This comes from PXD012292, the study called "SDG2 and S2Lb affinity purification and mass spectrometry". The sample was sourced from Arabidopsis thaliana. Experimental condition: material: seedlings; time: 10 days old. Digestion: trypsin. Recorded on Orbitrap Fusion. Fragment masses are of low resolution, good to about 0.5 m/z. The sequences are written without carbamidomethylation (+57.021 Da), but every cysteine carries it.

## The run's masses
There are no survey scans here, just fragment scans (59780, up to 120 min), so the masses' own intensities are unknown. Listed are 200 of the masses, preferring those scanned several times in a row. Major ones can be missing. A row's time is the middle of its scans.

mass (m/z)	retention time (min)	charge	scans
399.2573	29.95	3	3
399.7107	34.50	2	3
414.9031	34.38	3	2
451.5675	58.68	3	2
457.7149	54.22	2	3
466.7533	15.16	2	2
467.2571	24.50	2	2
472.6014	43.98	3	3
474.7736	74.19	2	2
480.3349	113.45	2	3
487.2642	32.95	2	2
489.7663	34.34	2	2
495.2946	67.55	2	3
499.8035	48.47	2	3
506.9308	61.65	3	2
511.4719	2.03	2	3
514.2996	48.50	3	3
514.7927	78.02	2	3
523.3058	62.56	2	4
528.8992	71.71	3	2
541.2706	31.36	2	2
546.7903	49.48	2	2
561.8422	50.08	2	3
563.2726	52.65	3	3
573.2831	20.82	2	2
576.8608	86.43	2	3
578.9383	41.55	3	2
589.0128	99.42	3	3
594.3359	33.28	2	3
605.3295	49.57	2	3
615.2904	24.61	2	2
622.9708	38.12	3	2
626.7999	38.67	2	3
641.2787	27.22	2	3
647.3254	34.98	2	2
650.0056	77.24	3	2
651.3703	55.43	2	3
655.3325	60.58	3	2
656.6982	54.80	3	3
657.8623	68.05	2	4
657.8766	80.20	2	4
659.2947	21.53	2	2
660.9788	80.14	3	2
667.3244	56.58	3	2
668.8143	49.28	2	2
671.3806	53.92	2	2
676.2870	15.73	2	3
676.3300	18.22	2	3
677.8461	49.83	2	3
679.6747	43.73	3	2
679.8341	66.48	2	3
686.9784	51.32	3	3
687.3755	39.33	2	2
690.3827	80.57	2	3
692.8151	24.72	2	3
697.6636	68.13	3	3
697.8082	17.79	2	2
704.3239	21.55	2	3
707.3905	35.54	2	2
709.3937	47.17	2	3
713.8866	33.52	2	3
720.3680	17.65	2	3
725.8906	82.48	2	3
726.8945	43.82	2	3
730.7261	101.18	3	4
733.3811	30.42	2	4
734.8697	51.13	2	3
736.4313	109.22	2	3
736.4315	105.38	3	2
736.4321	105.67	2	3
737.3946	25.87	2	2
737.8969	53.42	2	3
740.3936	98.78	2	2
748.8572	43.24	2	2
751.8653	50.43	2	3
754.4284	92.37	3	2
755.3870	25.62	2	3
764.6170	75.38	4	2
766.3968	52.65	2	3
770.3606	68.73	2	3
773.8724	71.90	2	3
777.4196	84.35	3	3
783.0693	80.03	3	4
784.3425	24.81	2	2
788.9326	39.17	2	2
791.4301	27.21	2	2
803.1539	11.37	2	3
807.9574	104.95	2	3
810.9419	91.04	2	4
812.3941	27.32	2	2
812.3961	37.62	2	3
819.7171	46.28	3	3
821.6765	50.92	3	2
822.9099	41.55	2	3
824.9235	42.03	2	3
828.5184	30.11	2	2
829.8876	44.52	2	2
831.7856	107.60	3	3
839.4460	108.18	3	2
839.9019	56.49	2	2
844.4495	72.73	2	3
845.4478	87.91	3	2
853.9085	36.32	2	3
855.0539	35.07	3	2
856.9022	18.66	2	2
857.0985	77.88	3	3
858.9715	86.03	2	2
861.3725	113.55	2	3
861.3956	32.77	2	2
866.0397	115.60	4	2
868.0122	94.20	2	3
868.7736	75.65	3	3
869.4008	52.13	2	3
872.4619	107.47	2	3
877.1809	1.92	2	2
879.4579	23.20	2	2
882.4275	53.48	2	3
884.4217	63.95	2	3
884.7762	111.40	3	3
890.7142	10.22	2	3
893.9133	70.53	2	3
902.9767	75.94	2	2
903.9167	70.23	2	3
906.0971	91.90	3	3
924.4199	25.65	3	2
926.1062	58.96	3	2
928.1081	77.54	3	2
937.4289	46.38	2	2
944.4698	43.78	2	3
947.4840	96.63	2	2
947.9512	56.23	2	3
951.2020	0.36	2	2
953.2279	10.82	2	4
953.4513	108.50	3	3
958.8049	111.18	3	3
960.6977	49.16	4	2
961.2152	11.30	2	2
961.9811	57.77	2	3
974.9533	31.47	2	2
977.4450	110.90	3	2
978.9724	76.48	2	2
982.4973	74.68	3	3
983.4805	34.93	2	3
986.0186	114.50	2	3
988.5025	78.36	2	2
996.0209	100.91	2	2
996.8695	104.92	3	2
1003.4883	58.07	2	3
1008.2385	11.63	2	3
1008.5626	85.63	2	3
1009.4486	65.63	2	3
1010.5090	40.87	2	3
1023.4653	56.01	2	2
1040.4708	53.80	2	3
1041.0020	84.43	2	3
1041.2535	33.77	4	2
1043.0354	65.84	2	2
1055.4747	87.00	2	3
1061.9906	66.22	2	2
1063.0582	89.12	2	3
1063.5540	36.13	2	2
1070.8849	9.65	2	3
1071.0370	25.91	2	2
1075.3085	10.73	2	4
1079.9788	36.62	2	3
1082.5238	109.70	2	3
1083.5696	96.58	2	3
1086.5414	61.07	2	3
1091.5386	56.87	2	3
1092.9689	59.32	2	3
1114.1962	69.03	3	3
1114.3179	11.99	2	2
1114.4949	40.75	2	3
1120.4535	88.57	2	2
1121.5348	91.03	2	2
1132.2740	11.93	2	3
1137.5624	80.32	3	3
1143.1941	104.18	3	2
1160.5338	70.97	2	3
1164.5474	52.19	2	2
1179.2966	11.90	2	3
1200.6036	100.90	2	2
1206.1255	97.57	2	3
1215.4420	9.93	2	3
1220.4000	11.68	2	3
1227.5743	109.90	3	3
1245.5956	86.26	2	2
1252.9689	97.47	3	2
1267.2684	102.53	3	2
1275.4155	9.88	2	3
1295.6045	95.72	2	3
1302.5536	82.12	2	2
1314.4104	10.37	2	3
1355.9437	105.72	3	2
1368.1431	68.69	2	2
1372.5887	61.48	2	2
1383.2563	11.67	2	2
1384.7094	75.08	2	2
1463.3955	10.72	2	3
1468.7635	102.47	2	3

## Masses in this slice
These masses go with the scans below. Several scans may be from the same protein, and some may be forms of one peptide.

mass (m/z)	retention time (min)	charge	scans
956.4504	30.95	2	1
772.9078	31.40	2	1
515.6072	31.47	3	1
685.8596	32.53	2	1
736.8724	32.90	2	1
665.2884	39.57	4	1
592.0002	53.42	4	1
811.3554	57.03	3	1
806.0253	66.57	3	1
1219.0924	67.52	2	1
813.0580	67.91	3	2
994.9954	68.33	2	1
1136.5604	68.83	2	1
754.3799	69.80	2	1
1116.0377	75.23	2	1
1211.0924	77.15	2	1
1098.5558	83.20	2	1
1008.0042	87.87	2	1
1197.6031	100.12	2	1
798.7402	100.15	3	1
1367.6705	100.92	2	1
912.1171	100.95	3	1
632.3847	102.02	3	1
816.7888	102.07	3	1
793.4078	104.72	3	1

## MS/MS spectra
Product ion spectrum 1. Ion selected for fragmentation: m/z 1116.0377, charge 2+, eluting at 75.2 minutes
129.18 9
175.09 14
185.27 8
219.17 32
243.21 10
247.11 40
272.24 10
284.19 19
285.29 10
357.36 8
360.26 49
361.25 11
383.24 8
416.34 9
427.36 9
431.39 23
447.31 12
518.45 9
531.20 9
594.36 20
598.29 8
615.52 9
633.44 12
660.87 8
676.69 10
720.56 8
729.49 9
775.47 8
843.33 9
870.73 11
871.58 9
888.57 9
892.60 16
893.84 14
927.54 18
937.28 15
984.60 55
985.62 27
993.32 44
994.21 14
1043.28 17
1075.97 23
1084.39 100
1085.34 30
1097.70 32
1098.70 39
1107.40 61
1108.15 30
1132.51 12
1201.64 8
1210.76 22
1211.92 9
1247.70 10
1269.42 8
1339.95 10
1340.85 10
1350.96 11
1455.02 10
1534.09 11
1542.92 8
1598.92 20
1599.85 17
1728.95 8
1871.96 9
Candidate peptides: {"M(+15.99)VLSGEGSDEILGGYLYFHK": 0.99}
Peak assignments: 284.19 (y2); 431.39 (y3); 594.36 (y4); 870.73 (y6); 927.54 (y7); 984.60 (y8); 1097.70 (y9); 1210.76 (y10); 1598.92 (y14); 1871.96 (y17); 993.32 (y18(2+)); 247.11 (b2); 360.26 (b3); 447.31 (b4); 633.44 (b6); 892.60 (b9); 1247.70 (b12); 129.18 (y1-H2O); 219.17 (a2); 1107.40 (parent-H2O(2+)); 361.25 (b3 isotope); 985.62 (y8 isotope); 1211.92 (y10 isotope); 1599.85 (y14 isotope)

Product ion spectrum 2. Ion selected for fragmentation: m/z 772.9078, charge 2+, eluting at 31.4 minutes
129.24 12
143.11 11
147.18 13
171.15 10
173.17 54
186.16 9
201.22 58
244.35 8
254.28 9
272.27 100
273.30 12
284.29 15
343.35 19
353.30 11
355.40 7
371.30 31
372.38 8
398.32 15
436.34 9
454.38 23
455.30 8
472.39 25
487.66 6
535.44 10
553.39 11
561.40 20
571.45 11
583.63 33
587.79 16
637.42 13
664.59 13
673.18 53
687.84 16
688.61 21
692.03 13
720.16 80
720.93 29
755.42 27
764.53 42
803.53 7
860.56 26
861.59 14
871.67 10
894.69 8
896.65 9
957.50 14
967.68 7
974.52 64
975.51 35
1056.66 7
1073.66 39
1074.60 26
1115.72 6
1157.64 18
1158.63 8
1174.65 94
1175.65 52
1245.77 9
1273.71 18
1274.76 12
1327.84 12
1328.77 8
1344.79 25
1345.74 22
Candidate peptides: {"TVAVTVNGEIYNHK": 0.99}
Peak assignments: 147.18 (y1); 284.29 (y2); 398.32 (y3); 561.40 (y4); 803.53 (y6); 860.56 (y7); 974.52 (y8); 487.66 (y8(2+)); 1073.66 (y9); 1174.65 (y10); 1273.71 (y11); 637.42 (y11(2+)); 1344.79 (y12); 673.18 (y12(2+)); 201.22 (b2); 272.27 (b3); 371.30 (b4); 472.39 (b5); 571.45 (b6); 871.67 (b9); 129.24 (y1-H2O); 957.50 (y8-NH3); 1056.66 (y9-NH3); 1157.64 (y10-NH3); 254.28 (b3-H2O); 353.30 (b4-H2O); 454.38 (b5-H2O); 553.39 (b6-H2O); 967.68 (b10-NH3); 173.17 (a2); 244.35 (a3); 343.35 (a4); 372.38 (b4 isotope); 455.30 (b5-H2O isotope); 861.59 (y7 isotope); 975.51 (y8 isotope); 1074.60 (y9 isotope); 1158.63 (y10-NH3 isotope); 1175.65 (y10 isotope); 1274.76 (y11 isotope); 1345.74 (y12 isotope)

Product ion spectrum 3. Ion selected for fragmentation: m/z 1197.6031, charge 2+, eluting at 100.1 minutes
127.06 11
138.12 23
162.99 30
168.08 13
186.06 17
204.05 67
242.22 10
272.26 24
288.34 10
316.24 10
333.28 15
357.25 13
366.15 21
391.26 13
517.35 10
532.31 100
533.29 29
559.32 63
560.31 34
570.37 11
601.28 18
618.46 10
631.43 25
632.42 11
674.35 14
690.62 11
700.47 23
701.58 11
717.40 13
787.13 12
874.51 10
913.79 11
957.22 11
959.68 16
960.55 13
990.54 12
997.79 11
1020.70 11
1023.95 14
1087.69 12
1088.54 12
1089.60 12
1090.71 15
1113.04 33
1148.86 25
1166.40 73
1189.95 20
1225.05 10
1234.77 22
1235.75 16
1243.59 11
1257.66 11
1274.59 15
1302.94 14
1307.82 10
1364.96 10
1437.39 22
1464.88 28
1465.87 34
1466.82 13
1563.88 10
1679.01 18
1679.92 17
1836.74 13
Candidate peptides: {"VPFLDKEFLNVAM(+15.99)SIDPEWK": 0.45, "VPFLDKEFINVAM(+15.99)SIDPEWK": 0.45}
Peak assignments (best match): 333.28 (y2); 559.32 (y4); 674.35 (y5); 874.51 (y7); 700.47 (b6); 1089.60 (b9); 1302.94 (b11); 1090.71 (y18-H2O(2+)); 959.68 (b8-NH3); 316.24 (a3); 701.58 (b6 isotope)

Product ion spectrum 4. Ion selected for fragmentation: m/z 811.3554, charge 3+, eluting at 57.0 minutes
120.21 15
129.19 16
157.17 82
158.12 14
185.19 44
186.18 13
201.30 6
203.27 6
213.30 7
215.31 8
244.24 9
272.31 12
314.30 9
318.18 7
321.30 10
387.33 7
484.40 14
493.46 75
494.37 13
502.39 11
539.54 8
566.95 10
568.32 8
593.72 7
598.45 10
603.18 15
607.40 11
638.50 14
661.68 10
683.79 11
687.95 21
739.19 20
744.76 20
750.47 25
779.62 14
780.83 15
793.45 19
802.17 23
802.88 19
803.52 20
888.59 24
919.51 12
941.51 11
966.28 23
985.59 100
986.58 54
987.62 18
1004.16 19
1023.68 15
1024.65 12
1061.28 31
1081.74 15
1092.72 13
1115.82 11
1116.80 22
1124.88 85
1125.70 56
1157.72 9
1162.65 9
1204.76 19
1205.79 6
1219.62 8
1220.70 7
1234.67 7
Candidate peptides: {"ALSDDCEQFM(+15.99)SFPPGHIYSSK": 0.99}
Peak assignments: 321.30 (y3); 484.40 (y4); 888.59 (y8); 985.59 (y9); 493.46 (y9(2+)); 566.95 (y10(2+)); 1219.62 (y11); 683.79 (y12(2+)); 1023.68 (y17(2+)); 1124.88 (y19(2+)); 185.19 (b2); 272.31 (b3); 387.33 (b4); 502.39 (b5); 919.51 (b8); 607.40 (b10(2+)); 129.19 (y1-H2O); 598.45 (b10-H2O(2+)); 157.17 (a2); 244.24 (a3); 966.28 (y16(2+) or b17-H2O(2+)); 120.21 (immonium F); 986.58 (y9 isotope); 1220.70 (y11 isotope)

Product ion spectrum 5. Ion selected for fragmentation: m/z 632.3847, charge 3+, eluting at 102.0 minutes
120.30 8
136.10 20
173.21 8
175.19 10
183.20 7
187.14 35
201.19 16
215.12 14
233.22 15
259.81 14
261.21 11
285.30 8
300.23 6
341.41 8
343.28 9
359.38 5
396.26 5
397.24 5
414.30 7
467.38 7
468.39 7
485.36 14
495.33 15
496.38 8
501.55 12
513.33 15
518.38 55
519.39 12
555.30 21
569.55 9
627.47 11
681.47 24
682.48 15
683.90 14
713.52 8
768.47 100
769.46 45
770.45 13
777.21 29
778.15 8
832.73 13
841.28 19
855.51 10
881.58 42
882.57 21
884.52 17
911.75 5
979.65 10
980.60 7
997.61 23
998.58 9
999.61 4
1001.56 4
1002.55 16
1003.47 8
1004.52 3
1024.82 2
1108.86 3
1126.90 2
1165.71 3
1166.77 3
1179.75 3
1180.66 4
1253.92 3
Candidate peptides: {"DVQWLQTITKLPILVK": 0.99}
Peak assignments: 359.38 (y3); 569.55 (y5); 285.30 (y5(2+)); 911.75 (y8); 1024.82 (y9); 513.33 (y9(2+)); 1253.92 (y11); 627.47 (y11(2+)); 683.90 (y12(2+)); 777.21 (y13(2+)); 518.38 (y13(3+)); 841.28 (y14(2+)); 215.12 (b2); 343.28 (b3); 341.41 (y3-H2O); 881.58 (y15-H2O(2+)); 187.14 (a2)

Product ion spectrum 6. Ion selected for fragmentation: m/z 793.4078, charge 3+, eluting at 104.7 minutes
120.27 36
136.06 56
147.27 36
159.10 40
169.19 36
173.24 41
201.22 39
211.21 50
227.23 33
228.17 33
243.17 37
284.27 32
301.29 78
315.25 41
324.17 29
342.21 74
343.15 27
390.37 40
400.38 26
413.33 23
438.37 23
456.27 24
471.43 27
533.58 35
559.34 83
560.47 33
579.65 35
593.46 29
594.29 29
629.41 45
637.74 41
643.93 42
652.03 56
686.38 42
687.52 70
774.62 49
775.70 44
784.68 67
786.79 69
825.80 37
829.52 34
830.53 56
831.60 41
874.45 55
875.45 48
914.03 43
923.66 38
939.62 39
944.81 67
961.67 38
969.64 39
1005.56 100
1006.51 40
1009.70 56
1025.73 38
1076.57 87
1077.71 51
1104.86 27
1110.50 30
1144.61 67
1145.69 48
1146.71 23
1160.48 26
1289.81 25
Candidate peptides: {"VPFLDKEFLNVAMSIDPEWK": 0.45, "VPFLDKEFINVAMSIDPEWK": 0.45}
Peak assignments (best match): 147.27 (y1); 559.34 (y4); 874.45 (y7); 1005.56 (y8); 1076.57 (y9); 1289.81 (y11); 961.67 (y16(2+)); 829.52 (b7); 652.03 (b11(2+)); 687.52 (b12(2+)); 315.25 (y2-H2O); 593.46 (b10-H2O(2+)); 169.19 (a2); 120.27 (immonium F); 159.10 (immonium W); 560.47 (y4 isotope); 1006.51 (y8 isotope); 1077.71 (y9 isotope)

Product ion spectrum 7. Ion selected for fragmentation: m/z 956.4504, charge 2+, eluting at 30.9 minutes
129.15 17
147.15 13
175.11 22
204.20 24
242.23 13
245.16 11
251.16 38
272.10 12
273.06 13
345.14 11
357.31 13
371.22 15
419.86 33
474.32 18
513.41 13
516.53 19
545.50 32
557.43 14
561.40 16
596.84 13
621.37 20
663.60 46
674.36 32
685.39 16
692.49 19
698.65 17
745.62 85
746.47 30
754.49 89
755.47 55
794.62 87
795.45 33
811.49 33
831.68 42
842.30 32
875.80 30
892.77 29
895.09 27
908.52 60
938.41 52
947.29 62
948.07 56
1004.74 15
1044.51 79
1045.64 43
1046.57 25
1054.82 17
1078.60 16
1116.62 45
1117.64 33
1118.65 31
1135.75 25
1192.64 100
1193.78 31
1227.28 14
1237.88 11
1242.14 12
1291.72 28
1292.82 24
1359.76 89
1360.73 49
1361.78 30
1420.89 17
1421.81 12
Candidate peptides: {"SYIQEVGGSEVSDEERK": 0.99}
Peak assignments: 147.15 (y1); 561.40 (y4); 1078.60 (y9); 1135.75 (y10); 1192.64 (y11); 596.84 (y11(2+)); 1291.72 (y12); 1420.89 (y13); 831.68 (y15(2+)); 251.16 (b2); 621.37 (b5); 129.15 (y1-H2O); 474.32 (b4-H2O); 692.49 (a6); 947.29 (parent-H2O(2+)); 1193.78 (y11 isotope); 1292.82 (y12 isotope); 1421.81 (y13 isotope)

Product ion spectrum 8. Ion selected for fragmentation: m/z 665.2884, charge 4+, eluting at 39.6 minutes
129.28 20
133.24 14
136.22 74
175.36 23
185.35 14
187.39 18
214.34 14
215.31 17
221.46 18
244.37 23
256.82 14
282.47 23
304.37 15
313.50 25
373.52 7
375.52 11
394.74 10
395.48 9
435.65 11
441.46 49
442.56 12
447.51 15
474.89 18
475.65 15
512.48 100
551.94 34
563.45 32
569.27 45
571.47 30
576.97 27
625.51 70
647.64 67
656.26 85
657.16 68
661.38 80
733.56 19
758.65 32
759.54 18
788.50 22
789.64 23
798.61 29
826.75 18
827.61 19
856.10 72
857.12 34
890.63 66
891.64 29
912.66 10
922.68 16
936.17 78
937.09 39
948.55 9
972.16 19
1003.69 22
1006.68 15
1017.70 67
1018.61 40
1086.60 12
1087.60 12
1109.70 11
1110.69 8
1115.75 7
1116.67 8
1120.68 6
Candidate peptides: {"HRGPDWSGLHCYEDCYLAHER": 0.99}
Peak assignments: 175.36 (y1); 304.37 (y2); 441.46 (y3); 221.46 (y3(2+)); 512.48 (y4); 256.82 (y4(2+)); 625.51 (y5); 313.50 (y5(2+)); 788.50 (y6); 948.55 (y7); 474.89 (y7(2+)); 758.65 (y11(2+)); 551.94 (y12(3+)); 563.45 (b5); 282.47 (b5(2+)); 375.52 (b6(2+)); 447.51 (b8(2+)); 1006.68 (b9); 435.65 (b11(3+)); 798.61 (b13(2+)); 856.10 (b14(2+)); 936.17 (b15(2+)); 1017.70 (b16(2+)); 1109.70 (b18(2+)); 1115.75 (a10); 136.22 (immonium Y); 442.56 (y3 isotope)

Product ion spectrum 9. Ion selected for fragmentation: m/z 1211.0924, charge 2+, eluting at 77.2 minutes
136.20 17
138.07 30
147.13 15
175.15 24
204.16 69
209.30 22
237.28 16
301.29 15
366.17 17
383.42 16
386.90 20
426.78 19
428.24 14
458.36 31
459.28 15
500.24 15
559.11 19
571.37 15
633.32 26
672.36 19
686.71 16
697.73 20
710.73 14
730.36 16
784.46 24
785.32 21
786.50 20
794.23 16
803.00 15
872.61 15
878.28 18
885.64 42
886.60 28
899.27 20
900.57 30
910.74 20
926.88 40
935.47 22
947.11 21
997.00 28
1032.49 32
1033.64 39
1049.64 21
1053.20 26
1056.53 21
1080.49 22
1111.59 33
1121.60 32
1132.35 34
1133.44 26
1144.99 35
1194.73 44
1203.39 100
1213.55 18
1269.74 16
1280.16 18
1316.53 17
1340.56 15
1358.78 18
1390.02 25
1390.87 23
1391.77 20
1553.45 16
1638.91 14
Candidate peptides: {"HVSDTMLSNASFVFPDNTPLTK": 0.90}
Peak assignments: 147.13 (y1); 458.36 (y4); 885.64 (y8); 1032.49 (y9); 1049.64 (y19(2+)); 237.28 (b2); 784.46 (b7); 1056.53 (b10); 209.30 (a2); 886.60 (y8 isotope)

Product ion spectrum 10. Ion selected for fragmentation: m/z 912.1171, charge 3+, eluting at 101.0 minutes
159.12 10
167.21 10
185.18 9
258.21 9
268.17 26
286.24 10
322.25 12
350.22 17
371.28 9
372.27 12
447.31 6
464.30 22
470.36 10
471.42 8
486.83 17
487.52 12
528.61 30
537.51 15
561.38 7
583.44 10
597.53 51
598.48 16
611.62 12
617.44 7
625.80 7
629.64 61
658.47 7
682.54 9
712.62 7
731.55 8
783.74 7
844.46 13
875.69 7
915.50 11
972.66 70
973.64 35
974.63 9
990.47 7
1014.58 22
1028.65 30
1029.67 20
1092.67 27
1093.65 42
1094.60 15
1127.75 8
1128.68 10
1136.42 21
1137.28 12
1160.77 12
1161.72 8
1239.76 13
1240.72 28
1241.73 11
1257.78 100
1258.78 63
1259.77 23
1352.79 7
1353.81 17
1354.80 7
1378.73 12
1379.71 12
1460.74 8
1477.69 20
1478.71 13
Candidate peptides: {"WYNPPWYNEQVPSTPYDPLVLR": 0.99}
Peak assignments: 597.53 (y5); 712.62 (y6); 875.69 (y7); 972.66 (y8); 486.83 (y8(2+)); 537.51 (y9(2+)); 1160.77 (y10); 1257.78 (y11); 629.64 (y11(2+)); 1136.42 (y19(2+)); 350.22 (b2); 464.30 (b3); 561.38 (b4); 658.47 (b5); 844.46 (b6); 625.80 (b9(2+)); 1378.73 (b10); 1477.69 (b11); 1239.76 (y11-H2O); 1240.72 (y11-NH3); 447.31 (b3-NH3); 990.47 (b7-NH3); 1460.74 (b11-NH3); 322.25 (a2); 159.12 (immonium W); 598.48 (y5 isotope); 973.64 (y8 isotope); 1161.72 (y10 isotope); 1241.73 (y11-NH3 isotope); 1258.78 (y11 isotope); 1379.71 (b10 isotope); 1478.71 (b11 isotope)

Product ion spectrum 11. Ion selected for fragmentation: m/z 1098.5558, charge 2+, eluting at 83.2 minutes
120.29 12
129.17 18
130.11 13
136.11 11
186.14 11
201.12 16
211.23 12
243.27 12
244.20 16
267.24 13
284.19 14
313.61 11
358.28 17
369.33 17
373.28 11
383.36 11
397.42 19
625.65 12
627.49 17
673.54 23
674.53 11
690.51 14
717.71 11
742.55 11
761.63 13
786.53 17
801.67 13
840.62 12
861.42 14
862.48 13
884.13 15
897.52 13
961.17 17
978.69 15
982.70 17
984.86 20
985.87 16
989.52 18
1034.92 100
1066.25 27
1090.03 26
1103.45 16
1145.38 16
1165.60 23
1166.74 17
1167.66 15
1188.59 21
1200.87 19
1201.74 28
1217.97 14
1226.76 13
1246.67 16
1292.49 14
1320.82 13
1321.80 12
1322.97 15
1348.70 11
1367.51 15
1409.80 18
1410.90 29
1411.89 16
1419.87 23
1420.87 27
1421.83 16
Candidate peptides: {"(+42.01)-SLSEITRNHIVTEWDTPR": 0.35, "another sequence or form": 0.65}
Peak assignments: 373.28 (y3); 627.49 (y10(2+)); 1367.51 (y11); 243.27 (b2); 673.54 (b6); 674.53 (b6 isotope)

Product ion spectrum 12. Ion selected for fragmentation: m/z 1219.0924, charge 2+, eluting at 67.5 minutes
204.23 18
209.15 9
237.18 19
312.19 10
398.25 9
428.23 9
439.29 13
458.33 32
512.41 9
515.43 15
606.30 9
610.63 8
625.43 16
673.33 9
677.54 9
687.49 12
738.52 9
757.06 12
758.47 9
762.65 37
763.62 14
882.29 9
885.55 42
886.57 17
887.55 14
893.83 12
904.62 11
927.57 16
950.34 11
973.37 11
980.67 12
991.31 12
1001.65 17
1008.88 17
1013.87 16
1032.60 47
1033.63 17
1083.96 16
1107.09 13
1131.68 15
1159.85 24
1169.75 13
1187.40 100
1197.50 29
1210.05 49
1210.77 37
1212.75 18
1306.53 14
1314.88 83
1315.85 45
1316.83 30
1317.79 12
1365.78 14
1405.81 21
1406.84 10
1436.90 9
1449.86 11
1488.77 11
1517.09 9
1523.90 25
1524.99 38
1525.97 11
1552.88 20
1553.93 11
Relative to scan 9, this peptide measures about 16.00 Da heavier. Recurring here: that scan's b2, y4, y8 and y9.
Candidate peptides: {"HVSDTM(+15.99)LSNASFVFPDNTPLTK": 0.99}
Peak assignments: 458.33 (y4); 673.33 (y6); 885.55 (y8); 1032.60 (y9); 1131.68 (y10); 1365.78 (y12); 1436.90 (y13); 237.18 (b2); 439.29 (b4); 687.49 (b6); 1001.65 (b9); 1306.53 (b12); 1405.81 (b13); 1552.88 (b14); 209.15 (a2); 512.41 (a5); 1210.05 (parent-H2O(2+)); 886.57 (y8 isotope); 1033.63 (y9 isotope); 1406.84 (b13 isotope); 1553.93 (b14 isotope)

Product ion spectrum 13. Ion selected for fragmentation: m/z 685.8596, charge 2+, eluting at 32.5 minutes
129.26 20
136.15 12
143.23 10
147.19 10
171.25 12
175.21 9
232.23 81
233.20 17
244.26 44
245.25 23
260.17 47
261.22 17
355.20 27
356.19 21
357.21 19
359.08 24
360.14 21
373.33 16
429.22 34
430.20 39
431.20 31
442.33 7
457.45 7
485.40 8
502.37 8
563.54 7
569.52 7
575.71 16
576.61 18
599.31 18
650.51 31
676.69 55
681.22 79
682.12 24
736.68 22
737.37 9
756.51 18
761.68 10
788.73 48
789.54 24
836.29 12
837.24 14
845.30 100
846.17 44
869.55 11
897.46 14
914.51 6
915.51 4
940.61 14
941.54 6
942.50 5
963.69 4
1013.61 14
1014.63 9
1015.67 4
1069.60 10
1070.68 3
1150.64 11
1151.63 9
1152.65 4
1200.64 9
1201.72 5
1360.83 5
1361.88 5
Candidate peptides: {"AVMEALGSHLTNK": 0.99}
Peak assignments: 147.19 (y1); 756.51 (y7); 869.55 (y8); 940.61 (y9); 1069.60 (y10); 1200.64 (y11); 650.51 (y12(2+)); 171.25 (b2); 502.37 (b5); 457.45 (y4-H2O); 143.23 (a2); 676.69 (parent-H2O(2+)); 941.54 (y9 isotope); 1070.68 (y10 isotope); 1201.72 (y11 isotope)

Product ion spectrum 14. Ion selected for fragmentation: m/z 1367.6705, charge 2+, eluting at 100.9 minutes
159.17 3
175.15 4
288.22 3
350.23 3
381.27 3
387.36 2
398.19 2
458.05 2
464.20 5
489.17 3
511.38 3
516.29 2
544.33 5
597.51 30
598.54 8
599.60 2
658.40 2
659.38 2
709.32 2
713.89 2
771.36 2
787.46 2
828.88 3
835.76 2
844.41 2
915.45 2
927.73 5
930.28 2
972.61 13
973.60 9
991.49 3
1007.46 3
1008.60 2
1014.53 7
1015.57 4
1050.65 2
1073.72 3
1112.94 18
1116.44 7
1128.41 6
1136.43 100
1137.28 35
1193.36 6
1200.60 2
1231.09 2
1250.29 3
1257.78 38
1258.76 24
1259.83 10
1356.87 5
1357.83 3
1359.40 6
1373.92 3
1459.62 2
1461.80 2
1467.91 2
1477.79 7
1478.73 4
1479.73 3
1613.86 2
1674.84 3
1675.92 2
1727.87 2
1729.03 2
The same neutral mass as scan 10, in a different charge state and at about the same time. Recurring here: that scan's b3, b5, b6, b11, y5, y8, y11 and y19(2+).
Candidate peptides: {"WYNPPWYNEQVPSTPYDPLVLR": 0.99}
Peak assignments: 175.15 (y1); 288.22 (y2); 387.36 (y3); 597.51 (y5); 972.61 (y8); 1073.72 (y9); 1257.78 (y11); 1356.87 (y12); 1613.86 (y14); 1727.87 (y15); 1136.43 (y19(2+)); 1193.36 (y20(2+)); 350.23 (b2); 464.20 (b3); 658.40 (b5); 844.41 (b6); 1007.46 (b7); 1477.79 (b11); 1467.91 (y13-NH3); 544.33 (b4-NH3); 598.54 (y5 isotope); 973.60 (y8 isotope); 1008.60 (b7 isotope); 1258.76 (y11 isotope); 1357.83 (y12 isotope); 1478.73 (b11 isotope); 1729.03 (y15 isotope)

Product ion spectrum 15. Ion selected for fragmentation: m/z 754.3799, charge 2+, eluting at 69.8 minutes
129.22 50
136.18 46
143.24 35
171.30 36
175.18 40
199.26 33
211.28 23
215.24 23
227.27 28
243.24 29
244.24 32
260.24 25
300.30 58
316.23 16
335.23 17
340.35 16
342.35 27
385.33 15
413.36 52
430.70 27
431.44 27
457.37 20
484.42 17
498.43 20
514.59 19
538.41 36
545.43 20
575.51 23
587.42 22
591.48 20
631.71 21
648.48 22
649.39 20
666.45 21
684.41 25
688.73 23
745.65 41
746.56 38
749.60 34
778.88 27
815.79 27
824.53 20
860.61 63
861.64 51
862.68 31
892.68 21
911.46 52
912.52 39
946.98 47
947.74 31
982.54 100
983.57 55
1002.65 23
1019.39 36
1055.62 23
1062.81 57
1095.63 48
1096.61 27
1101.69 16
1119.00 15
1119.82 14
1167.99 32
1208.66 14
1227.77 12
Candidate peptides: {"GIELIASENFVCR": 0.99}
Peak assignments: 175.18 (y1); 335.23 (y2); 824.53 (y6); 911.46 (y7); 982.54 (y8); 1095.63 (y9); 1208.66 (y10); 171.30 (b2); 300.30 (b3); 413.36 (b4); 684.41 (b7); 666.45 (b7-H2O); 143.24 (a2); 385.33 (a4); 498.43 (a5); 745.65 (parent-H2O(2+)); 912.52 (y7 isotope); 983.57 (y8 isotope); 1096.61 (y9 isotope)

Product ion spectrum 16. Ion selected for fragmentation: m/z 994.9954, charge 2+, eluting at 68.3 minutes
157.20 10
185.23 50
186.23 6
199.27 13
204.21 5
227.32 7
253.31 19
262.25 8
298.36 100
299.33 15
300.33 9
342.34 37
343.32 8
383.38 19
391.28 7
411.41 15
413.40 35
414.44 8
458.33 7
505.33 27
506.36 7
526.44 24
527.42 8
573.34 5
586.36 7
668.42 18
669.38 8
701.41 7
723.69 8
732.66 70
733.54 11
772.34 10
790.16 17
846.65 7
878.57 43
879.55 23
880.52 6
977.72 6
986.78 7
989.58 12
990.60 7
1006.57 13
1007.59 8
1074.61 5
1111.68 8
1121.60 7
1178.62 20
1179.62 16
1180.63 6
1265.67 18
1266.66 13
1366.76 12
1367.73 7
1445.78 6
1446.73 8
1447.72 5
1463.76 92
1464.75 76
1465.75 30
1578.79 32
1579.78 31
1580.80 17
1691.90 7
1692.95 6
Candidate peptides: {"LAIIDPTSGDQPLYNEDK": 0.99}
Peak assignments: 262.25 (y2); 391.28 (y3); 505.33 (y4); 668.42 (y5); 878.57 (y7); 1006.57 (y8); 1121.60 (y9); 1178.62 (y10); 1265.67 (y11); 1366.76 (y12); 1463.76 (y13); 732.66 (y13(2+)); 1578.79 (y14); 790.16 (y14(2+)); 1691.90 (y15); 846.65 (y15(2+)); 185.23 (b2); 298.36 (b3); 411.41 (b4); 526.44 (b5); 1111.68 (b11); 989.58 (y8-NH3); 1445.78 (y13-H2O); 1446.73 (y13-NH3); 157.20 (a2); 383.38 (a4); 506.36 (y4 isotope); 527.42 (b5 isotope); 669.38 (y5 isotope); 879.55 (y7 isotope); 990.60 (y8-NH3 isotope); 1007.59 (y8 isotope); 1179.62 (y10 isotope); 1266.66 (y11 isotope); 1367.73 (y12 isotope); 1447.72 (y13-NH3 isotope); 1464.75 (y13 isotope); 1579.78 (y14 isotope); 1692.95 (y15 isotope)

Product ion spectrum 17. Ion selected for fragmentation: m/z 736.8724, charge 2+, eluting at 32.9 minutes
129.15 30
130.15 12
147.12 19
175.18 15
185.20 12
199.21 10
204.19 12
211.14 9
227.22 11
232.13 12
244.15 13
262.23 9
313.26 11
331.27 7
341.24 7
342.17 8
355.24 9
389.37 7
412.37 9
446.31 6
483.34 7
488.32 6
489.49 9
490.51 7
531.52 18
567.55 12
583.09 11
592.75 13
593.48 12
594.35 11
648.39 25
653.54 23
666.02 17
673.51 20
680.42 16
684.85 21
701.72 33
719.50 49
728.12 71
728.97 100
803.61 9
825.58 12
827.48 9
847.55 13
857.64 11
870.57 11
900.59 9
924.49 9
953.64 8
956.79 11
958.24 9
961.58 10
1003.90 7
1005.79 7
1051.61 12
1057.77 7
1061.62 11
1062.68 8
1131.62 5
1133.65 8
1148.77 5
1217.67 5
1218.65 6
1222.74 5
Candidate peptides: {"AALGVHVAAYEEDK": 0.99}
Peak assignments: 147.12 (y1); 262.23 (y2); 825.58 (y7); 924.49 (y8); 1061.62 (y9); 1217.67 (y11); 666.02 (y12(2+)); 701.72 (y13(2+)); 313.26 (b4); 412.37 (b5); 648.39 (b7); 719.50 (b8); 953.64 (b10); 129.15 (y1-H2O); 244.15 (y2-H2O); 531.52 (y9(2+) or b6-H2O); 728.12 (parent-H2O(2+)); 1062.68 (y9 isotope)

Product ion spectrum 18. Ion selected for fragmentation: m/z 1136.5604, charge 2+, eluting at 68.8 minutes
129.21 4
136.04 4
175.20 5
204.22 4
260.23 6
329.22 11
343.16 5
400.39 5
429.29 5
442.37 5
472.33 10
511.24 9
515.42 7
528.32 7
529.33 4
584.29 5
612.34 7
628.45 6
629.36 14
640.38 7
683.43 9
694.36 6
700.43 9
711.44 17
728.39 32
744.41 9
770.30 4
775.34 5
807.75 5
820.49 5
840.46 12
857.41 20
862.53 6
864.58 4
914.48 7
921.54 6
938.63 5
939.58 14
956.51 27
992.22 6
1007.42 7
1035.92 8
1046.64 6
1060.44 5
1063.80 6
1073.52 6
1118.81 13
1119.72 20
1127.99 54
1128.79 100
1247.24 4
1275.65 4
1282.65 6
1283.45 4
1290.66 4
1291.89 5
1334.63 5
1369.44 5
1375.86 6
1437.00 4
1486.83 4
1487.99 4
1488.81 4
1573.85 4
Candidate peptides: {"QWGSQLHTFCIGLQGSPDLK": 0.90}
Peak assignments: 260.23 (y2); 472.33 (y4); 744.41 (y7); 857.41 (y8); 914.48 (y9); 1334.63 (y12); 700.43 (b6); 129.21 (y1-H2O); 840.46 (y8-NH3); 683.43 (b6-NH3); 921.54 (b8-NH3); 1127.99 (parent-H2O(2+))

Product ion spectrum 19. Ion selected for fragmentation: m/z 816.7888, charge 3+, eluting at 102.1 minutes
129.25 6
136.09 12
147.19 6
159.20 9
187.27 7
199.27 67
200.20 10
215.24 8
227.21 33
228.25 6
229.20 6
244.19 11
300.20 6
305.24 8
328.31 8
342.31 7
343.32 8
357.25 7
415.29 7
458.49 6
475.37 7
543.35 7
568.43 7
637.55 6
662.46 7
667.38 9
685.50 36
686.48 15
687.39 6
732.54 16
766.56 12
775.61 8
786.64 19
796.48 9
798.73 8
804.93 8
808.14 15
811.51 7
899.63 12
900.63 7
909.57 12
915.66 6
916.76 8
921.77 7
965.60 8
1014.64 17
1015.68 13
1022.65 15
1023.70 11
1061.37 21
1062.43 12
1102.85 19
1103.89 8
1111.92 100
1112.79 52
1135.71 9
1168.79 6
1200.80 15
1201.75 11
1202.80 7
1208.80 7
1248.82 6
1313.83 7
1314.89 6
Candidate peptides: {"LITGGTDNHLLLWDLTPLGLTGK": 0.99}
Peak assignments: 147.19 (y1); 305.24 (y3); 475.37 (y5); 685.50 (y7); 343.32 (y7(2+)); 786.64 (y8); 899.63 (y9); 1014.64 (y10); 1200.80 (y11); 1313.83 (y12); 1061.37 (y20(2+)); 1111.92 (y21(2+)); 227.21 (b2); 328.31 (b3); 543.35 (b6); 909.57 (b9); 1022.65 (b10); 1135.71 (b11); 568.43 (b11(2+)); 1248.82 (b12); 775.61 (b14(2+)); 129.25 (y1-H2O); 187.27 (y2-NH3); 1102.85 (y21-H2O(2+)); 766.56 (b14-H2O(2+)); 199.27 (a2); 159.20 (immonium W); 686.48 (y7 isotope); 900.63 (y9 isotope); 1015.68 (y10 isotope); 1023.70 (b10 isotope); 1201.75 (y11 isotope); 1314.89 (y12 isotope)

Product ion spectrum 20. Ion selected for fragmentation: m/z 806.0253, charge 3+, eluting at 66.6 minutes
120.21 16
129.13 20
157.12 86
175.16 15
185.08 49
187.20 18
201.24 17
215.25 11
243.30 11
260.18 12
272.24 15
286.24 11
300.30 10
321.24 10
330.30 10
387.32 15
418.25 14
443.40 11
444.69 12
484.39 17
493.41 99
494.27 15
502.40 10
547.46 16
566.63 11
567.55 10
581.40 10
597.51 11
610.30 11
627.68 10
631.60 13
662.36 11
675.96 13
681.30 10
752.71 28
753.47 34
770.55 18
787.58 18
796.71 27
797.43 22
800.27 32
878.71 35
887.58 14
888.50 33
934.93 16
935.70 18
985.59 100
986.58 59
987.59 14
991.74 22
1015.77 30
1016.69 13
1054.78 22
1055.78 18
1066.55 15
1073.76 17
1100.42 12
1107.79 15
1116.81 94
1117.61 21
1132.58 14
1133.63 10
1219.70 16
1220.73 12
Relative to scan 4, this peptide measures about 15.99 Da lighter. Shared peaks include that scan's b4, b5, y3, y4, y8, y9, y9(2+) and y11. Shifted by that mass, divided by the ion's charge: scan 4's y12(2+) to 675.96, y17(2+) to 1015.77, y19(2+) to 1116.81.
Candidate peptides: {"ALSDDCEQFMSFPPGHIYSSK": 0.99}
Peak assignments: 321.24 (y3); 484.39 (y4); 597.51 (y5); 888.50 (y8); 985.59 (y9); 493.41 (y9(2+)); 1132.58 (y10); 1219.70 (y11); 610.30 (y11(2+)); 675.96 (y12(2+)); 1015.77 (y17(2+)); 1116.81 (y19(2+)); 185.08 (b2); 272.24 (b3); 387.32 (b4); 502.40 (b5); 662.36 (b6); 1066.55 (b9); 129.13 (y1-H2O); 157.12 (a2); 800.27 (parent-H2O(3+)); 120.21 (immonium F); 986.58 (y9 isotope); 1133.63 (y10 isotope); 1220.73 (y11 isotope)

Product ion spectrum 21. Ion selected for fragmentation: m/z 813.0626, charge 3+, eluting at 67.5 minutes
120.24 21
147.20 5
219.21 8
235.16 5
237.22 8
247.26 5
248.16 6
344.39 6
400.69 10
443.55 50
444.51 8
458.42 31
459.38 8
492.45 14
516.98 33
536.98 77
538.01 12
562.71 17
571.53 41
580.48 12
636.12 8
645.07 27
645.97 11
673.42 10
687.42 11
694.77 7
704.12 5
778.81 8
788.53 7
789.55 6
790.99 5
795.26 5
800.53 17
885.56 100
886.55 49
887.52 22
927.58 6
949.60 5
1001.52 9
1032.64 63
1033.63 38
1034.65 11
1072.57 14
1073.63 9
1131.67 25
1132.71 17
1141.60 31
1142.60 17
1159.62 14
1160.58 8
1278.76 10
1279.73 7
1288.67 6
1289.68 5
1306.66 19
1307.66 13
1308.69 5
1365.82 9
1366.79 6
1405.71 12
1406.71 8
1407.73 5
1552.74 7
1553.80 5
The same neutral mass as scan 12, at another charge and at about the same time. Shared peaks include that scan's b13, b14, y4, y6, y8, y9, y10 and y12.
Candidate peptides: {"HVSDTM(+15.99)LSNASFVFPDNTPLTK": 0.99}
Peak assignments: 147.20 (y1); 248.16 (y2); 458.42 (y4); 673.42 (y6); 788.53 (y7); 885.56 (y8); 443.55 (y8(2+)); 1032.64 (y9); 516.98 (y9(2+)); 1131.67 (y10); 1278.76 (y11); 1365.82 (y12); 949.60 (y17(2+)); 237.22 (b2); 687.42 (b6); 800.53 (b7); 400.69 (b7(2+)); 1001.52 (b9); 1072.57 (b10); 536.98 (b10(2+)); 1159.62 (b11); 580.48 (b11(2+)); 1306.66 (b12); 1405.71 (b13); 1552.74 (b14); 219.21 (b2-H2O); 492.45 (b9-H2O(2+)); 571.53 (b11-H2O(2+)); 1288.67 (b12-H2O); 645.07 (b12-H2O(2+)); 1141.60 (b11-H2O or y21-H2O(2+)); 120.24 (immonium F); 459.38 (y4 isotope); 886.55 (y8 isotope); 1033.63 (y9 isotope); 1073.63 (b10 isotope); 1132.71 (y10 isotope); 1160.58 (b11 isotope); 1279.73 (y11 isotope); 1307.66 (b12 isotope); 1366.79 (y12 isotope); 1406.71 (b13 isotope); 1553.80 (b14 isotope)

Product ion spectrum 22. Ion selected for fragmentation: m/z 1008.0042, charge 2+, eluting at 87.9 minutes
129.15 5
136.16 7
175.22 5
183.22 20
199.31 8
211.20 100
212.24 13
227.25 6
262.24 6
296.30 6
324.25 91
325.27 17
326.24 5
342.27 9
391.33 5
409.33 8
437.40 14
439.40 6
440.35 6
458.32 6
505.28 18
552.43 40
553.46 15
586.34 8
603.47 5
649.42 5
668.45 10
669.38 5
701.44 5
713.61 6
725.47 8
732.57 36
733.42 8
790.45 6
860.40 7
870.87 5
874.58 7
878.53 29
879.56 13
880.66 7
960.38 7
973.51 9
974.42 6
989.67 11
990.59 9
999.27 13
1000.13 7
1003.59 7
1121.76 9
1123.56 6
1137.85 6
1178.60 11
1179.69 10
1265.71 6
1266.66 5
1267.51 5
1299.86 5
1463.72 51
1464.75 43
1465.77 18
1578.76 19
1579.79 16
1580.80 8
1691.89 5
Relative to scan 16, the neutral mass is about 26.02 Da heavier. Recurring here: scan 16's y5, y7, y9, y10, y11, y13, y14 and y15. Moved by the same mass: scan 16's b2 to 211.20, b3 to 324.25, b4 to 437.40, b5 to 552.43.
Candidate peptides: {"(+26.02)-LAIIDPTSGDQPLYNEDK": 0.90}
Peak assignments: 262.24 (y2); 391.33 (y3); 505.28 (y4); 668.45 (y5); 878.53 (y7); 1121.76 (y9); 1178.60 (y10); 1265.71 (y11); 1463.72 (y13); 1578.76 (y14); 1691.89 (y15); 211.20 (b2); 324.25 (b3); 437.40 (b4); 552.43 (b5); 649.42 (b6); 129.15 (y1-H2O); 860.40 (y7-H2O); 183.22 (a2); 296.30 (a3); 409.33 (a4); 732.57 (y13(2+) or b7-H2O); 999.27 (parent-H2O(2+)); 136.16 (immonium Y); 553.46 (b5 isotope); 669.38 (y5 isotope); 879.56 (y7 isotope); 1266.66 (y11 isotope); 1464.75 (y13 isotope); 1579.79 (y14 isotope)

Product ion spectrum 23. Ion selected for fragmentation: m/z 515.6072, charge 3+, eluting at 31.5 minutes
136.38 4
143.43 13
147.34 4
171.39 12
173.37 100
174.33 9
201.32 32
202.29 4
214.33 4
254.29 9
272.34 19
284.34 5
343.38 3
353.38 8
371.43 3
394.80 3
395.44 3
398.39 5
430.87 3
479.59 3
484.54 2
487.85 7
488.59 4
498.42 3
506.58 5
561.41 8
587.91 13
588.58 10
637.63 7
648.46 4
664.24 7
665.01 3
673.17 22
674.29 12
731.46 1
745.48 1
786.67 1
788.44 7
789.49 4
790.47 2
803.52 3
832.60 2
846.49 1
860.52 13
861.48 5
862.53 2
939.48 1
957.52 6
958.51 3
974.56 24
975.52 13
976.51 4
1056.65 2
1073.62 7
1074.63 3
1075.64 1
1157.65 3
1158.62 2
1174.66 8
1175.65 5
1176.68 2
The same neutral mass as scan 2, at another charge and at about the same time. Recurring here: scan 2's y6, y7, y8, y8(2+), y9, y10, y11(2+) and y12(2+).
Candidate peptides: {"TVAVTVNGEIYNHK": 0.99}
Peak assignments: 147.34 (y1); 284.34 (y2); 398.39 (y3); 561.41 (y4); 803.52 (y6); 860.52 (y7); 430.87 (y7(2+)); 974.56 (y8); 487.85 (y8(2+)); 1073.62 (y9); 1174.66 (y10); 587.91 (y10(2+)); 637.63 (y11(2+)); 673.17 (y12(2+)); 201.32 (b2); 272.34 (b3); 371.43 (b4); 957.52 (y8-NH3); 1157.65 (y10-NH3); 254.29 (b3-H2O); 353.38 (b4-H2O); 173.37 (a2); 861.48 (y7 isotope); 958.51 (y8-NH3 isotope); 975.52 (y8 isotope); 1074.63 (y9 isotope); 1158.62 (y10-NH3 isotope); 1175.65 (y10 isotope)

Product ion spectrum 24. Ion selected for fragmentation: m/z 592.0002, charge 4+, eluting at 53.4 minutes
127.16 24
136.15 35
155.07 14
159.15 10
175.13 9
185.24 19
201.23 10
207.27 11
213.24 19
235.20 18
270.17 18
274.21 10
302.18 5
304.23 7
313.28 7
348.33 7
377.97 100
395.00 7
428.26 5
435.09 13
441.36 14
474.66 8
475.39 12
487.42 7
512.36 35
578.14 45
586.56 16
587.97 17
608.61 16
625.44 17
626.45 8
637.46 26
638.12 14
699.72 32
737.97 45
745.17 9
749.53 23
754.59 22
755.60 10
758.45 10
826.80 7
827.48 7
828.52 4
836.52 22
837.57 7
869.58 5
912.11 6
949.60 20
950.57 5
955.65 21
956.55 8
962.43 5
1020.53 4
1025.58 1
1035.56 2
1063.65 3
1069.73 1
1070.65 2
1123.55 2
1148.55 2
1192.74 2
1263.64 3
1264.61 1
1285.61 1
Against scan 8, the neutral mass is about 293.15 Da lighter. Shared peaks include that scan's y1, y2, y3, y4, y5, y5(2+) and y11(2+). Shifted by that mass: scan 8's b5 to 270.17 (b3 here).
Candidate peptides: {"GPDWSGLHCYEDCYLAHER": 0.99}
Peak assignments: 175.13 (y1); 304.23 (y2); 441.36 (y3); 512.36 (y4); 625.44 (y5); 313.28 (y5(2+)); 395.00 (y6(2+)); 1063.65 (y8); 1192.74 (y9); 758.45 (y11(2+)); 826.80 (y12(2+)); 912.11 (y14(2+)); 608.61 (y14(3+)); 955.65 (y15(2+)); 637.46 (y15(3+)); 699.72 (y16(3+)); 737.97 (y17(3+)); 155.07 (b2); 270.17 (b3); 749.53 (y11-H2O(2+)); 127.16 (a2); 428.26 (a4); 136.15 (immonium Y); 159.15 (immonium W); 626.45 (y5 isotope)

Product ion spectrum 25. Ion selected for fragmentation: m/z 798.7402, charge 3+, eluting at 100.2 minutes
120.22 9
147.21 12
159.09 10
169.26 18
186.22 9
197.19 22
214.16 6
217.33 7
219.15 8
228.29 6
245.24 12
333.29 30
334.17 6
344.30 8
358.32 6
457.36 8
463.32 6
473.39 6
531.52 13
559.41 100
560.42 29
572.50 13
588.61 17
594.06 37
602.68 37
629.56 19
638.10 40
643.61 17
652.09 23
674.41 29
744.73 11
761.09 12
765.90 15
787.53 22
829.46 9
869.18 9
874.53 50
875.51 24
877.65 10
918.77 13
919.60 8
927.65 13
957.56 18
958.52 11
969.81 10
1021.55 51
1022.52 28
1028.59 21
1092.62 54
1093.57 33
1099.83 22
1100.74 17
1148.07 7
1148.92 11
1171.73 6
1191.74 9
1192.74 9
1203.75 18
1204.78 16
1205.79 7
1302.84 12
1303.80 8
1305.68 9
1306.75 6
Candidate peptides: {"VPFLDKEFLNVAM(+15.99)SIDPEWK": 0.50, "VPFLDKEFINVAM(+15.99)SIDPEWK": 0.50}
Peak assignments (best match): 147.21 (y1); 333.29 (y2); 559.41 (y4); 674.41 (y5); 787.53 (y6); 874.53 (y7); 1021.55 (y8); 1092.62 (y9); 1191.74 (y10); 1305.68 (y11); 969.81 (y16(2+)); 1099.83 (y18(2+)); 1148.07 (y19(2+)); 765.90 (y19(3+)); 197.19 (b2); 344.30 (b3); 457.36 (b4); 572.50 (b5); 829.46 (b7); 1203.75 (b10); 602.68 (b10(2+)); 1302.84 (b11); 652.09 (b11(2+)); 761.09 (b13(2+)); 918.77 (b16(2+)); 169.26 (a2); 120.22 (immonium F); 159.09 (immonium W); 560.42 (y4 isotope); 875.51 (y7 isotope); 1022.52 (y8 isotope); 1093.57 (y9 isotope); 1204.78 (b10 isotope); 1303.80 (b11 isotope); 1306.75 (y11 isotope)

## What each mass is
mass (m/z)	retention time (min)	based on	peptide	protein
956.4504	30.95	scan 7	SYIQEVGGSEVSDEERK	Selenoprotein O (A0A178U9F5)
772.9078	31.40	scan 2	TVAVTVNGEIYNHK	ASN2
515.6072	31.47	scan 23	TVAVTVNGEIYNHK	ASN2
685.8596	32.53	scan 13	AVMEALGSHLTNK	SHM6 (or a close relative)
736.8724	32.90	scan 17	AALGVHVAAYEEDK	ASN2
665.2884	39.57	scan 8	HRGPDWSGLHCYEDCYLAHER	ASN2 (or a close relative)
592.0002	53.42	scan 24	GPDWSGLHCYEDCYLAHER	ASN2 (or a close relative)
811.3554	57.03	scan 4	ALSDDCEQFM(+15.99)SFPPGHIYSSK	ASN2
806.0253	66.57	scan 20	ALSDDCEQFMSFPPGHIYSSK	ASN2
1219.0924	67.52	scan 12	HVSDTM(+15.99)LSNASFVFPDNTPLTK	ASN2
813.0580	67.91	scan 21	HVSDTM(+15.99)LSNASFVFPDNTPLTK	ASN2
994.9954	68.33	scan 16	LAIIDPTSGDQPLYNEDK	ASN2
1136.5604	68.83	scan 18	QWGSQLHTFCIGLQGSPDLK	ASN2
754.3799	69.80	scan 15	GIELIASENFVCR	SHM6 (or a close relative)
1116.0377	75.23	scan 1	M(+15.99)VLSGEGSDEILGGYLYFHK	ASN2
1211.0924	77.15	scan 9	HVSDTMLSNASFVFPDNTPLTK	ASN2
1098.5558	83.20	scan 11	(+42.01)-SLSEITRNHIVTEWDTPR (only a guess)	(S)-2-hydroxy-acid oxidase (A0A7G2EKV9), if the peptide is right
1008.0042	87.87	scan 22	(+26.02)-LAIIDPTSGDQPLYNEDK	ASN2
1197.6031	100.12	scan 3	VPFLDKEFLNVAM(+15.99)SIDPEWK (I or L uncertain)	ASN2 (or a close relative)
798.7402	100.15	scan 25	VPFLDKEFLNVAM(+15.99)SIDPEWK (I or L uncertain)	ASN2 (or a close relative)
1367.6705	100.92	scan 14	WYNPPWYNEQVPSTPYDPLVLR	ASN2
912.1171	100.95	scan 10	WYNPPWYNEQVPSTPYDPLVLR	ASN2
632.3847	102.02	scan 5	DVQWLQTITKLPILVK	(S)-2-hydroxy-acid oxidase (A0A7G2EKV9)
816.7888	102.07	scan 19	LITGGTDNHLLLWDLTPLGLTGK	SHM6
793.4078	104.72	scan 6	VPFLDKEFLNVAMSIDPEWK (I or L uncertain)	ASN2 (or a close relative)

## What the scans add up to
- Scans 1, 2, 3, 4, 6, 8, 9, 10, 12, 14, 16, 17, 18, 20, 21, 22, 23, 24 and 25: 11 peptides of Asparagine synthetase [glutamine-hydrolyzing] 2 (ASN2, Q9LV77). These scans cover residues 30-82, 163-183, 190-211, 257-276, 338-357, 396-415, 472-493 and 545-558 of its 578 residues. 3 of the peptides could also come from a close relative.
- Scans 13, 15 and 19: 3 peptides of Serine hydroxymethyltransferase 6 (SHM6, Q9LM59). These scans cover residues 163-188 and 471-493 of its 599 residues. 2 of the peptides could also come from a close relative.